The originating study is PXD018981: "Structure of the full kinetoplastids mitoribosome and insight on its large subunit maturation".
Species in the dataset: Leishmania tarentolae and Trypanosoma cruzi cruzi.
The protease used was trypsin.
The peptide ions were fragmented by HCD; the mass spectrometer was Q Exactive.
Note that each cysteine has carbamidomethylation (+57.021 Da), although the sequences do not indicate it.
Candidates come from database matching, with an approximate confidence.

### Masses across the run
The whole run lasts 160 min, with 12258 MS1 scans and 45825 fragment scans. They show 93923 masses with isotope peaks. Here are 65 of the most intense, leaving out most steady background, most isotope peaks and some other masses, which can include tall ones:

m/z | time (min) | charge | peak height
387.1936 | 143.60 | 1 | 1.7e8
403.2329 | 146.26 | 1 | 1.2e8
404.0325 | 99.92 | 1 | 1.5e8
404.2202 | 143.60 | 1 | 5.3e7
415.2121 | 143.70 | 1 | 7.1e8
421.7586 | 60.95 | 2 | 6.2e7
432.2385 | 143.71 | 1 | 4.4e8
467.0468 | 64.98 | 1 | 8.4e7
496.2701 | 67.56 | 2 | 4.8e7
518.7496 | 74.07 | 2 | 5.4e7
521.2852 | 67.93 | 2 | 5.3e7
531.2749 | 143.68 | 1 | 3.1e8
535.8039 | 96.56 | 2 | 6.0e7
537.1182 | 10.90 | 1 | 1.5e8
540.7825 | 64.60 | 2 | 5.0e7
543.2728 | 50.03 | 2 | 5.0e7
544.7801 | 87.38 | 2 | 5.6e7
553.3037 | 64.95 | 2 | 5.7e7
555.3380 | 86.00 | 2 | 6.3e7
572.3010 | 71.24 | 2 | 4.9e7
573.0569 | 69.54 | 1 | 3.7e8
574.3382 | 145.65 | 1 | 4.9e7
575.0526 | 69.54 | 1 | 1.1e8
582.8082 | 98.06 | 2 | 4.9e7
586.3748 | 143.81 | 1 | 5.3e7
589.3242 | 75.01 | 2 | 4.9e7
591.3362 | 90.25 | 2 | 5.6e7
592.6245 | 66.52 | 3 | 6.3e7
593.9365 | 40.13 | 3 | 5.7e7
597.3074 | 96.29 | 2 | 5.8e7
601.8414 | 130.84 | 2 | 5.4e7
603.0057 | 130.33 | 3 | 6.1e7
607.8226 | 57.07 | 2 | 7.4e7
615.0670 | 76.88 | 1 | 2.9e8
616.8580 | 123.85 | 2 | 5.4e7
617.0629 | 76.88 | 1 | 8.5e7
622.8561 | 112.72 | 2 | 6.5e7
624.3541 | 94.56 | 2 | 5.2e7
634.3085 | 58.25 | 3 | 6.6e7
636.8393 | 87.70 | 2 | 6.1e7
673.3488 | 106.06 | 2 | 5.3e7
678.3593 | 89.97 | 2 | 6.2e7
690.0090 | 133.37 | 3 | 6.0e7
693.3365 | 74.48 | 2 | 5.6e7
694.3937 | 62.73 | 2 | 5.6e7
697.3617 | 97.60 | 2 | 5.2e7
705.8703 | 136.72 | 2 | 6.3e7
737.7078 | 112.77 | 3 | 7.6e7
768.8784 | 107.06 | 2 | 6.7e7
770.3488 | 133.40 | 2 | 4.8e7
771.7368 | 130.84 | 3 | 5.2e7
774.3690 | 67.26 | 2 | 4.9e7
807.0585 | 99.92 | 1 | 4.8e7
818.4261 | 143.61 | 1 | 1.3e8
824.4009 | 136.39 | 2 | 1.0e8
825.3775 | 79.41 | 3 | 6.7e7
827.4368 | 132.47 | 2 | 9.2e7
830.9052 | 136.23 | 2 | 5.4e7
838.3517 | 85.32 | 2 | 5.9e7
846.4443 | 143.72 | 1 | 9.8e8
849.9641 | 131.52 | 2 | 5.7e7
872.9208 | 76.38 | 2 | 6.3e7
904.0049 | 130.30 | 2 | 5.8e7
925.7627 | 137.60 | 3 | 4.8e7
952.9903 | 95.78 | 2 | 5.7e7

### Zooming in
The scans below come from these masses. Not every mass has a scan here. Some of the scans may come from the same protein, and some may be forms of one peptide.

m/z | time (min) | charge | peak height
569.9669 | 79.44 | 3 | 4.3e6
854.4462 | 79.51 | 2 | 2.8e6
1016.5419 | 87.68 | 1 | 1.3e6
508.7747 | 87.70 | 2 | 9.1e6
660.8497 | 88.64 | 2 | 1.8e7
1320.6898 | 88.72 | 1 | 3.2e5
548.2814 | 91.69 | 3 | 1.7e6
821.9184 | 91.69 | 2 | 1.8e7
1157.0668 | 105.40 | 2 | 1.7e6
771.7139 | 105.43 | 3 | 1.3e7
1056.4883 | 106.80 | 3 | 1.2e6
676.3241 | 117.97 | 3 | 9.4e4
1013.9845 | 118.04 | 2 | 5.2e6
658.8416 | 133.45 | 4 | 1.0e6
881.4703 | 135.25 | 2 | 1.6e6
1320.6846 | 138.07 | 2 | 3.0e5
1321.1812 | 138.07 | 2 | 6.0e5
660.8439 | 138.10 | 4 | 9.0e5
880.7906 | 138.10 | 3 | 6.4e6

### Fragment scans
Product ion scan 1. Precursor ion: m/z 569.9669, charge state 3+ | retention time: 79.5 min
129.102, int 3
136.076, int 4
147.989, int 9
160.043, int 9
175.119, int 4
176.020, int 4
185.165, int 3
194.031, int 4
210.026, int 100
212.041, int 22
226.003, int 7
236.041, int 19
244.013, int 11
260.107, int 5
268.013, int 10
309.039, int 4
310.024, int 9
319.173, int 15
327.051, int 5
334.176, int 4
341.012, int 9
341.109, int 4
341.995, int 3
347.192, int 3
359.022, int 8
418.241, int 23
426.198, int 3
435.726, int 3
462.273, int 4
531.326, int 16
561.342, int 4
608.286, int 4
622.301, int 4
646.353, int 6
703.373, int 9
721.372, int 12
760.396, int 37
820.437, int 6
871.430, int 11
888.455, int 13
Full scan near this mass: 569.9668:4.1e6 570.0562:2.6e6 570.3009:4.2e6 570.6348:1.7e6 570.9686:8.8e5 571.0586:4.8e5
Call: VCKGYLVQGGDIVSGR
How sure: very high, 99%
Explained peaks: 136.076 Imm-Y, 175.119 y1, 260.107 b2, 319.173 y3, 334.176 internal-GYL, 418.241 y4, 435.726 y9-H2O(2+), 462.273 internal-KGYL, 531.326 y5, 608.286 b5, 646.353 y6, 703.373 y7, 721.372 b6, 760.396 y8, 820.437 b7, 871.430 y9-NH3, 888.455 y9

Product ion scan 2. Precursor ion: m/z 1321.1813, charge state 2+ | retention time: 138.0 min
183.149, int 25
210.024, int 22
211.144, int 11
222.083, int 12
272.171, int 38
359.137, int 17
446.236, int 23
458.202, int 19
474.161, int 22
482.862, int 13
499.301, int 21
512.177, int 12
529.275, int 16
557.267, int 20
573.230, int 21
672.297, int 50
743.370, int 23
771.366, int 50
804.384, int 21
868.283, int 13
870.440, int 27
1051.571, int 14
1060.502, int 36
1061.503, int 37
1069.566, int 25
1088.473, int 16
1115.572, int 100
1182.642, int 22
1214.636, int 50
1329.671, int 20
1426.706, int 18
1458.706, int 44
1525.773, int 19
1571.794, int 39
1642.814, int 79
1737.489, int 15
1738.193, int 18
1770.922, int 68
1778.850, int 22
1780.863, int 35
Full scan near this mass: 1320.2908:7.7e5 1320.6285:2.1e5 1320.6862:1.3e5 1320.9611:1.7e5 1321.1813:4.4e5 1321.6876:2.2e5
Call: VVDGWDVVKAIEDVPLTTAGEAAER selected as M+1
How sure: very high, 99%
Explained peaks: 183.149 internal-PL-CO, 211.144 internal-PL, 359.137 internal-DGW, 446.236 y4, 458.202 internal-VDGW, 474.161 internal-DGWD, 529.275 a5, 557.267 b5, 672.297 b6, 743.370 a7, 771.366 b7, 804.384 y8, 870.440 b8, 1051.571 b10-H2O, 1069.566 b10, 1115.572 y11, 1182.642 b11, 1214.636 y12, 1329.671 y13, 1426.706 b13, 1458.706 y14, 1525.773 b14, 1571.794 y15, 1642.814 y16, 1770.922 y17

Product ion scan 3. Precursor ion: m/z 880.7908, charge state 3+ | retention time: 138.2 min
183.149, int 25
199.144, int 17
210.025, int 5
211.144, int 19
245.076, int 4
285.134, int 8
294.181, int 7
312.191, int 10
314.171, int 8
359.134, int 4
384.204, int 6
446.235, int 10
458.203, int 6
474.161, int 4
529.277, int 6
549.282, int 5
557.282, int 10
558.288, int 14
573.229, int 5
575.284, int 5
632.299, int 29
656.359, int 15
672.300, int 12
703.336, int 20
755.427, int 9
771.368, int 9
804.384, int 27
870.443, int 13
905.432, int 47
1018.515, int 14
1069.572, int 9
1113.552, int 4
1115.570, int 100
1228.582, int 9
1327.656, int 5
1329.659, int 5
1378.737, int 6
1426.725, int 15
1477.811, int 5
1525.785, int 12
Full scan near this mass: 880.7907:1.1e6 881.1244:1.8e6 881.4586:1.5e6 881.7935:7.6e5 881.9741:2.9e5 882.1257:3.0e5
Call: VVDGWDVVKAIEDVPLTTAGEAAER
How sure: very high, 99%
Explained peaks: 183.149 internal-PL-CO, 199.144 b2, 211.144 internal-PL, 245.076 internal-ED, 294.181 internal-PLT-H2O, 312.191 internal-PLT, 314.171 b3, 359.134 internal-DGW, 446.235 y4, 458.203 internal-VDGW, 474.161 internal-DGWD, 549.282 y11-H2O(2+), 558.288 y11(2+), 575.284 y5, 632.299 y6, 672.300 b6, 703.336 y7, 771.368 b7, 804.384 y8, 870.443 b8, 905.432 y9, 1018.515 y10, 1069.572 b10, 1115.570 y11, 1329.659 y13, 1426.725 b13, 1525.785 b14

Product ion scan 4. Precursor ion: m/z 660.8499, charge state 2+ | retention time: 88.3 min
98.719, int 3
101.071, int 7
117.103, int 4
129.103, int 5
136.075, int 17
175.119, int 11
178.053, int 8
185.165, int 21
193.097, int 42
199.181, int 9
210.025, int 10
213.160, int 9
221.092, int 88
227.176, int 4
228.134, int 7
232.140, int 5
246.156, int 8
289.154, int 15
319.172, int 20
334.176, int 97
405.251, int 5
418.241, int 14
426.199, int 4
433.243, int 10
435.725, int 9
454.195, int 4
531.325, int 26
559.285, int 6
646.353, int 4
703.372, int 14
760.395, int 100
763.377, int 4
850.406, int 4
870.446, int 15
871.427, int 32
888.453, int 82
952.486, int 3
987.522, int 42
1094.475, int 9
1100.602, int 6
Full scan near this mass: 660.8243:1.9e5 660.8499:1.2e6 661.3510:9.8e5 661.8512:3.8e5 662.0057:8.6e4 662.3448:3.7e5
Relative to scan 1, this peptide measures about 387.19 Da lighter. Shared peaks include that scan's y1, y3, y4, y5, y6, y7, y8 and y9. Moved by the same mass: that scan's b5 to 221.092 (b2 here), b6 to 334.176 (b3 here), b7 to 433.243 (b4 here).
Call: GYLVQGGDIVSGR
How sure: very high, 99%
Explained peaks: 101.071 Imm-Q, 136.075 Imm-Y, 175.119 y1, 185.165 internal-LV-CO, 193.097 a2, 213.160 internal-LV, 221.092 b2, 228.134 internal-VQ, 232.140 y2, 319.172 y3, 334.176 b3, 405.251 a4, 418.241 y4, 433.243 b4, 435.725 y9-H2O(2+), 531.325 y5, 646.353 y6, 703.372 y7, 760.395 y8, 870.446 y9-H2O, 871.427 y9-NH3, 888.453 y9, 987.522 y10, 1100.602 y11
Apparently also in the isolation window: ILDESGFPTDAR (2+), giving 227.176 b2, 246.156 y2, 559.285 y5, 763.377 y7, 850.406 y8, 1094.475 y10

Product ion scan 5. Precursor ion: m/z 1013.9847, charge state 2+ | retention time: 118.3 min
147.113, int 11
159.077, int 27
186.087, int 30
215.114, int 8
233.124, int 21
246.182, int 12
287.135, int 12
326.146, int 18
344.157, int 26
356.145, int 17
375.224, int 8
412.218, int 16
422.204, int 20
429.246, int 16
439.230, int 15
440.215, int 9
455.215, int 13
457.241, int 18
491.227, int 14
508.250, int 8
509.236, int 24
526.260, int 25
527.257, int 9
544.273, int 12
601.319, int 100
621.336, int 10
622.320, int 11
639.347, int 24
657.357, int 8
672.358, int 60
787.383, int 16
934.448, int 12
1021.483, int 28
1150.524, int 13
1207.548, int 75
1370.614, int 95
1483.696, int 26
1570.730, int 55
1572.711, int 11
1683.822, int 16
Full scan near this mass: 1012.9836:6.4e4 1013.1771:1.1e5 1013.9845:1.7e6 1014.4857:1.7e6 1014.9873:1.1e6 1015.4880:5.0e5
Call: GTGQLSIYGESFDAPEEVK
How sure: very high, 99%
Explained peaks: 147.113 y1, 159.077 b2, 186.087 internal-GQ, 246.182 y2, 287.135 internal-TGQ, 326.146 b4-H2O, 344.157 b4, 356.145 internal-PEE, 375.224 y3, 429.246 a5, 439.230 b5-H2O, 440.215 b5-NH3, 455.215 internal-PEEV, 457.241 b5, 526.260 b6-H2O, 544.273 b6, 601.319 y5, 639.347 b7-H2O, 657.357 b7, 672.358 y6, 787.383 y7, 934.448 y8, 1021.483 y9, 1150.524 y10, 1207.548 y11, 1370.614 y12, 1483.696 y13, 1570.730 y14, 1683.822 y15

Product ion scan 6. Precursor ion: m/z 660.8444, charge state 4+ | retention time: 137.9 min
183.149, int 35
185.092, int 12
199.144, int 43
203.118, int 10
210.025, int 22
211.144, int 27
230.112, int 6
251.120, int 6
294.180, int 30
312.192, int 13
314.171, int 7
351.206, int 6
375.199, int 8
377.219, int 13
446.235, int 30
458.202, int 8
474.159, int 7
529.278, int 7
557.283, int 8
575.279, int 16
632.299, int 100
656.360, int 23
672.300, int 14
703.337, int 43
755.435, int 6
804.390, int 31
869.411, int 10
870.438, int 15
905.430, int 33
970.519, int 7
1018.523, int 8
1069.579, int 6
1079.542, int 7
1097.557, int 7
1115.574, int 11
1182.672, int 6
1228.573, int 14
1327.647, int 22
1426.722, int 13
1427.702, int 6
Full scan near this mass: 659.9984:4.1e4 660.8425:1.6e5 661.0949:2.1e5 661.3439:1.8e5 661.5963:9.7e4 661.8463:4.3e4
Same neutral mass as scan 3, at another charge and at about the same time. Shared peaks include scan 3's y4, y5, y6, y7, y8, y9, y10 and y11.
Call: VVDGWDVVKAIEDVPLTTAGEAAER
How sure: very high, 99%
Explained peaks: 183.149 internal-PL-CO, 199.144 b2, 211.144 internal-PL, 230.112 internal-TAG, 294.180 internal-PLT-H2O, 312.192 internal-PLT, 314.171 b3, 375.199 y3, 446.235 y4, 458.202 internal-VDGW, 474.159 internal-DGWD, 575.279 y5, 632.299 y6, 656.360 b12(2+), 672.300 b6, 703.337 y7, 804.390 y8, 870.438 b8, 905.430 y9, 1018.523 y10, 1069.579 b10, 1097.557 y11-H2O, 1115.574 y11, 1182.672 b11, 1426.722 b13

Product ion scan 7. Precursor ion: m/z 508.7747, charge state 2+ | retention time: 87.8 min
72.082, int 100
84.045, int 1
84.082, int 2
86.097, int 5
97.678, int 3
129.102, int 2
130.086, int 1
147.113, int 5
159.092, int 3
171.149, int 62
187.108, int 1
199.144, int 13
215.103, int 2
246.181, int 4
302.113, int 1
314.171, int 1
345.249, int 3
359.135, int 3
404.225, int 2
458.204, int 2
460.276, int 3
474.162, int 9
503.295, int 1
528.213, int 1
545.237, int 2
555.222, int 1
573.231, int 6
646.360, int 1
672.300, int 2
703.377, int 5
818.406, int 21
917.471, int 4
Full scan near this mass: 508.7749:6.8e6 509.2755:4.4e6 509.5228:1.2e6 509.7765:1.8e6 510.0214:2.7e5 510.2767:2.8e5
Compared with scan 6, the neutral mass is about 1623.81 Da lighter. Shared peaks include scan 6's b2, b3 and b6.
Call: VVDGWDVVK
How sure: very high, 99%
Explained peaks: 72.082 Imm-V, 84.082 Imm-K-NH3, 129.102 y1-H2O, 130.086 y1-NH3, 147.113 y1, 159.092 Imm-W, 171.149 a2, 187.108 internal-VD-CO, 199.144 b2, 215.103 internal-VD, 246.181 y2, 302.113 internal-WD, 314.171 b3, 345.249 y3, 359.135 internal-DGW, 458.204 internal-VDGW, 460.276 y4, 474.162 internal-DGWD, 646.360 y5, 672.300 b6, 703.377 y6, 818.406 y7, 917.471 y8

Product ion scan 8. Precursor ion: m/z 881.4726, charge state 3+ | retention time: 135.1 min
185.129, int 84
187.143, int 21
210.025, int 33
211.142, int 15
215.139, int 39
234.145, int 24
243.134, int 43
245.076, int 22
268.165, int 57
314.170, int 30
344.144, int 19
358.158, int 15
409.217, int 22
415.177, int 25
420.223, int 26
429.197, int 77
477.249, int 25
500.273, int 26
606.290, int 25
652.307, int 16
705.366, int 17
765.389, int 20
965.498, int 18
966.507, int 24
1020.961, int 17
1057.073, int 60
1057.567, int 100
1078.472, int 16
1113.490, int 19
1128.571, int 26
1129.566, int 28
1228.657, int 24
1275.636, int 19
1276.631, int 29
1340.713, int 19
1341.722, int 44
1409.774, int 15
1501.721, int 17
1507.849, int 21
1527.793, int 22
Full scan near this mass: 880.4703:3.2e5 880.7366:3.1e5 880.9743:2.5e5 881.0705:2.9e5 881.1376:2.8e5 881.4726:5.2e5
Call: AIEDVPLTTAGEAAERIVVVECGKL selected as M+2
How sure: high, 90%
Explained peaks: 185.129 b2, 314.170 b3, 344.144 internal-EDV, 358.158 internal-IED, 429.197 b4, 477.249 y4, 500.273 y9-NH3(2+), 606.290 y5, 705.366 y6, 1057.073 y20(2+), 1057.567 y20(2+) M+1, 1228.657 y23(2+)

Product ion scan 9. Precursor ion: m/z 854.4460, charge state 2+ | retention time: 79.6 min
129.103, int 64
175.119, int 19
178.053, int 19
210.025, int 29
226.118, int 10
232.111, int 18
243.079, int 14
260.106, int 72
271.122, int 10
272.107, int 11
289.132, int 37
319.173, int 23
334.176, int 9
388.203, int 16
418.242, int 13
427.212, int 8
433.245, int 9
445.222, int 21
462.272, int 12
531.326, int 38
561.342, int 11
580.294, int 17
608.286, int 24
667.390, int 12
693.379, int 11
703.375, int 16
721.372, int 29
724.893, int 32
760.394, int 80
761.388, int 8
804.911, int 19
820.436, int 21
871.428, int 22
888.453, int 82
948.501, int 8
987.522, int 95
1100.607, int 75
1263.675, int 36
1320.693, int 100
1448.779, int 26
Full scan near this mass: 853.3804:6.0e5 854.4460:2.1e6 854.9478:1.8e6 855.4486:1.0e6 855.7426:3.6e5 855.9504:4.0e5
Same neutral mass as scan 1, in a different charge state and at about the same time. Recurring here: that scan's b7, y1, y3, y4, y5, y7, y8 and y9.
Call: VCKGYLVQGGDIVSGR
How sure: very high, 99%
Explained peaks: 175.119 y1, 232.111 a2, 260.106 b2, 289.132 internal-CK, 319.173 y3, 334.176 internal-GYL, 388.203 b3, 418.242 y4, 427.212 b4-H2O, 433.245 internal-GYLV, 445.222 b4, 462.272 internal-KGYL, 531.326 y5, 580.294 a5, 608.286 b5, 693.379 a6, 703.375 y7, 721.372 b6, 724.893 y14(2+), 760.394 y8, 804.911 y15(2+), 820.436 b7, 871.428 y9-NH3, 888.453 y9, 948.501 b8, 987.522 y10, 1100.607 y11, 1263.675 y12, 1320.693 y13, 1448.779 y14

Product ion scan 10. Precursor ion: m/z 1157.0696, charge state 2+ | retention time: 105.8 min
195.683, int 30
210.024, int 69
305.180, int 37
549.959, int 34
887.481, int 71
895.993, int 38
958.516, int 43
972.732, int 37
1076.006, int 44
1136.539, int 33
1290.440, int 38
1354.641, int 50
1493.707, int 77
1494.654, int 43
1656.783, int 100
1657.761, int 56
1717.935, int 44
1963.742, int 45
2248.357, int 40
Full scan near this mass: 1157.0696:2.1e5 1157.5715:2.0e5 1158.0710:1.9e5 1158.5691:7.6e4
Against scan 5, the neutral mass is about 286.17 Da heavier. Moved by the same mass: scan 5's y5 to 887.481 (y8 here), y6 to 958.516 (y9 here), y11 to 1493.707 (y14 here), y12 to 1656.783 (y15 here).
Call: GTGQLSIYGESFDAPEEVKASK
How sure: low, 60%
Explained peaks: 305.180 y3, 887.481 y8, 958.516 y9, 1493.707 y14, 1656.783 y15

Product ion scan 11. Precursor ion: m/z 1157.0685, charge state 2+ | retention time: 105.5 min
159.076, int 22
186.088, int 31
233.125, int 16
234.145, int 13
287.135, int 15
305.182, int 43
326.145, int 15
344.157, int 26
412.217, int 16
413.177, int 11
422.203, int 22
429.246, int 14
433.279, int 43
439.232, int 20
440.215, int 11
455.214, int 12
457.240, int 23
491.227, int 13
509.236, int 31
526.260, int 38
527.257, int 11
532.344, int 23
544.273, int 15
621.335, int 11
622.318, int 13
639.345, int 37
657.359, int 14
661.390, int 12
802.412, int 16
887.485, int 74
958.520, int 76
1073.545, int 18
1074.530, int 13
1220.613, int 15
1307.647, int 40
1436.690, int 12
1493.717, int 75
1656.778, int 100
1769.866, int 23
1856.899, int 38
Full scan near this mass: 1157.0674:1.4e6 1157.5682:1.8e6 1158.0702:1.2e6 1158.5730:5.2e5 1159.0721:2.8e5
Relative to scan 5, the neutral mass is about 286.17 Da heavier. Recurring here: scan 5's b2, b4, b5, b6 and b7. Moved by the same mass: that scan's y1 to 433.279 (y4 here), y2 to 532.344 (y5 here), y3 to 661.390 (y6 here), y5 to 887.485 (y8 here), y6 to 958.520 (y9 here).
Call: GTGQLSIYGESFDAPEEVKASK
How sure: very high, 99%
Explained peaks: 159.076 b2, 186.088 internal-GQ, 234.145 y2, 287.135 internal-TGQ, 305.182 y3, 326.145 b4-H2O, 344.157 b4, 429.246 a5, 433.279 y4, 439.232 b5-H2O, 440.215 b5-NH3, 455.214 internal-PEEV, 457.240 b5, 526.260 b6-H2O, 532.344 y5, 544.273 b6, 639.345 b7-H2O, 657.359 b7, 661.390 y6, 802.412 b8-H2O, 887.485 y8, 958.520 y9, 1073.545 y10, 1220.613 y11, 1307.647 y12, 1436.690 y13, 1493.717 y14, 1656.778 y15, 1769.866 y16, 1856.899 y17

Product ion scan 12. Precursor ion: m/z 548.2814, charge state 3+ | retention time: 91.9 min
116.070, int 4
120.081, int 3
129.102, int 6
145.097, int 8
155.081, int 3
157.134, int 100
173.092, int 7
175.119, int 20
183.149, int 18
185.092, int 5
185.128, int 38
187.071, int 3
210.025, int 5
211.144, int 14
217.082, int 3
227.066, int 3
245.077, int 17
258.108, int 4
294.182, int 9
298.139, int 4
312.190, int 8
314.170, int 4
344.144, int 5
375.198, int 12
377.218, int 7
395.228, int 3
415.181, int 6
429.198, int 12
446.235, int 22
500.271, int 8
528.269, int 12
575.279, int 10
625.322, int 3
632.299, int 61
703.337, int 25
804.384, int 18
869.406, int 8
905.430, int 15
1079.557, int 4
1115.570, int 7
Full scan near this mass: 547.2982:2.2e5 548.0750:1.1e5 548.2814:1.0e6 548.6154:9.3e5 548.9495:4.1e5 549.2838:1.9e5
Relative to scan 6, this peptide measures about 997.53 Da lighter. Shared peaks include that scan's y3, y4, y5, y6, y7, y8, y9 and y11. Moved by the same mass: scan 6's b13 to 429.198 (b4 here).
Call: AIEDVPLTTAGEAAER
How sure: very high, 99%
Explained peaks: 145.097 internal-TA-CO, 155.081 internal-TA-H2O, 157.134 a2, 173.092 internal-TA, 175.119 y1, 183.149 internal-PL-CO, 185.128 b2, 187.071 internal-GE, 211.144 internal-PL, 217.082 internal-ED-CO, 227.066 internal-ED-H2O, 245.077 internal-ED, 258.108 internal-AGE, 294.182 internal-PLT-H2O, 312.190 internal-PLT, 314.170 b3, 344.144 internal-EDV, 375.198 y3, 429.198 b4, 446.235 y4, 500.271 a5, 528.269 b5, 575.279 y5, 625.322 b6, 632.299 y6, 703.337 y7, 804.384 y8, 905.430 y9, 1115.570 y11

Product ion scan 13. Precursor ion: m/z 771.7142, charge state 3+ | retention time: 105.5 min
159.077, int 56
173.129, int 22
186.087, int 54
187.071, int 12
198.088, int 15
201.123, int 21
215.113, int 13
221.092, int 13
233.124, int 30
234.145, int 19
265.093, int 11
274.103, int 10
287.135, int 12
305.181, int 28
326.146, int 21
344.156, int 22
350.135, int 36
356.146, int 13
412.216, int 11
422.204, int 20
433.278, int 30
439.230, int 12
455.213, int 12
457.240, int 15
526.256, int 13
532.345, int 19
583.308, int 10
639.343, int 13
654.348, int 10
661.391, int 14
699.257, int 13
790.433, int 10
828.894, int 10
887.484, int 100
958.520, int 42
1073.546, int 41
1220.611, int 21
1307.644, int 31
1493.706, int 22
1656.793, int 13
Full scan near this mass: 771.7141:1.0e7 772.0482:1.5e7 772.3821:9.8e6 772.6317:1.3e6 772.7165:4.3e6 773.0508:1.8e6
The same neutral mass as scan 11, at another charge and at about the same time. Shared peaks include that scan's y6, y8, y9, y10, y11, y12, y14 and y15.
Call: GTGQLSIYGESFDAPEEVKASK
How sure: very high, 99%
Explained peaks: 159.077 b2, 173.129 internal-LS-CO, 186.087 internal-GQ, 187.071 internal-GE, 198.088 b3-H2O, 201.123 internal-LS, 221.092 internal-YG, 234.145 y2, 274.103 internal-GES, 287.135 internal-TGQ, 305.181 y3, 326.146 b4-H2O, 344.156 b4, 350.135 internal-YGE, 356.146 internal-PEE, 433.278 y4, 439.230 b5-H2O, 455.213 internal-PEEV, 457.240 b5, 526.256 b6-H2O, 532.345 y5, 583.308 internal-PEEVK, 639.343 b7-H2O, 654.348 internal-PEEVKA, 661.391 y6, 790.433 y7, 828.894 y15(2+), 887.484 y8, 958.520 y9, 1073.546 y10, 1220.611 y11, 1307.644 y12, 1493.706 y14, 1656.793 y15

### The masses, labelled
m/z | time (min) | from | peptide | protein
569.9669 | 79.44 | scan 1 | VCKGYLVQGGDIVSGR | Cyclophilin-like protein (A0A640KWL3)
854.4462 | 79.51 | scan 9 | VCKGYLVQGGDIVSGR | Cyclophilin-like protein (A0A640KWL3)
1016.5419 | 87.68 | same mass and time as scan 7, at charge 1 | VVDGWDVVK | Cyclophilin-like protein (A0A640KWL3)
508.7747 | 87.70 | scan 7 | VVDGWDVVK | Cyclophilin-like protein (A0A640KWL3)
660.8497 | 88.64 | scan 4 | GYLVQGGDIVSGR | Cyclophilin-like protein (A0A640KWL3)
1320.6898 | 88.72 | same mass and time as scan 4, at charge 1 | GYLVQGGDIVSGR | Cyclophilin-like protein (A0A640KWL3)
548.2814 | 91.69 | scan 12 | AIEDVPLTTAGEAAER | Cyclophilin-like protein (A0A640KWL3)
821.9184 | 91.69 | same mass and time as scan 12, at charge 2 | AIEDVPLTTAGEAAER | Cyclophilin-like protein (A0A640KWL3)
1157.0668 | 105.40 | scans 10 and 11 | GTGQLSIYGESFDAPEEVKASK | Cyclophilin-like protein (A0A640KWL3)
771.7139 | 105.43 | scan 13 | GTGQLSIYGESFDAPEEVKASK | Cyclophilin-like protein (A0A640KWL3)
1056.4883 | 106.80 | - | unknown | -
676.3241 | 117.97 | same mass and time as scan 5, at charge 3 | GTGQLSIYGESFDAPEEVK | Cyclophilin-like protein (A0A640KWL3)
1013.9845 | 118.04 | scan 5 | GTGQLSIYGESFDAPEEVK | Cyclophilin-like protein (A0A640KWL3)
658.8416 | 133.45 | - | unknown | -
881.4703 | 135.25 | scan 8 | AIEDVPLTTAGEAAERIVVVECGKL selected as M+2 | Cyclophilin-like protein (A0A640KWL3)
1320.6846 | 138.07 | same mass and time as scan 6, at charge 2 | VVDGWDVVKAIEDVPLTTAGEAAER | Cyclophilin-like protein (A0A640KWL3)
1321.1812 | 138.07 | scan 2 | VVDGWDVVKAIEDVPLTTAGEAAER selected as M+1 | Cyclophilin-like protein (A0A640KWL3)
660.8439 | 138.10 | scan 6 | VVDGWDVVKAIEDVPLTTAGEAAER | Cyclophilin-like protein (A0A640KWL3)
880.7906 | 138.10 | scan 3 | VVDGWDVVKAIEDVPLTTAGEAAER | Cyclophilin-like protein (A0A640KWL3)

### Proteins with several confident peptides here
- Scans 1, 2, 3, 4, 5, 6, 7, 8, 9, 11, 12 and 13: 8 peptides of Cyclophilin-like protein (LtaPh_3632100, A0A640KWL3). These scans cover residues 207-244 and 286-319 of its 319 residues. Scan 10 may belong here too.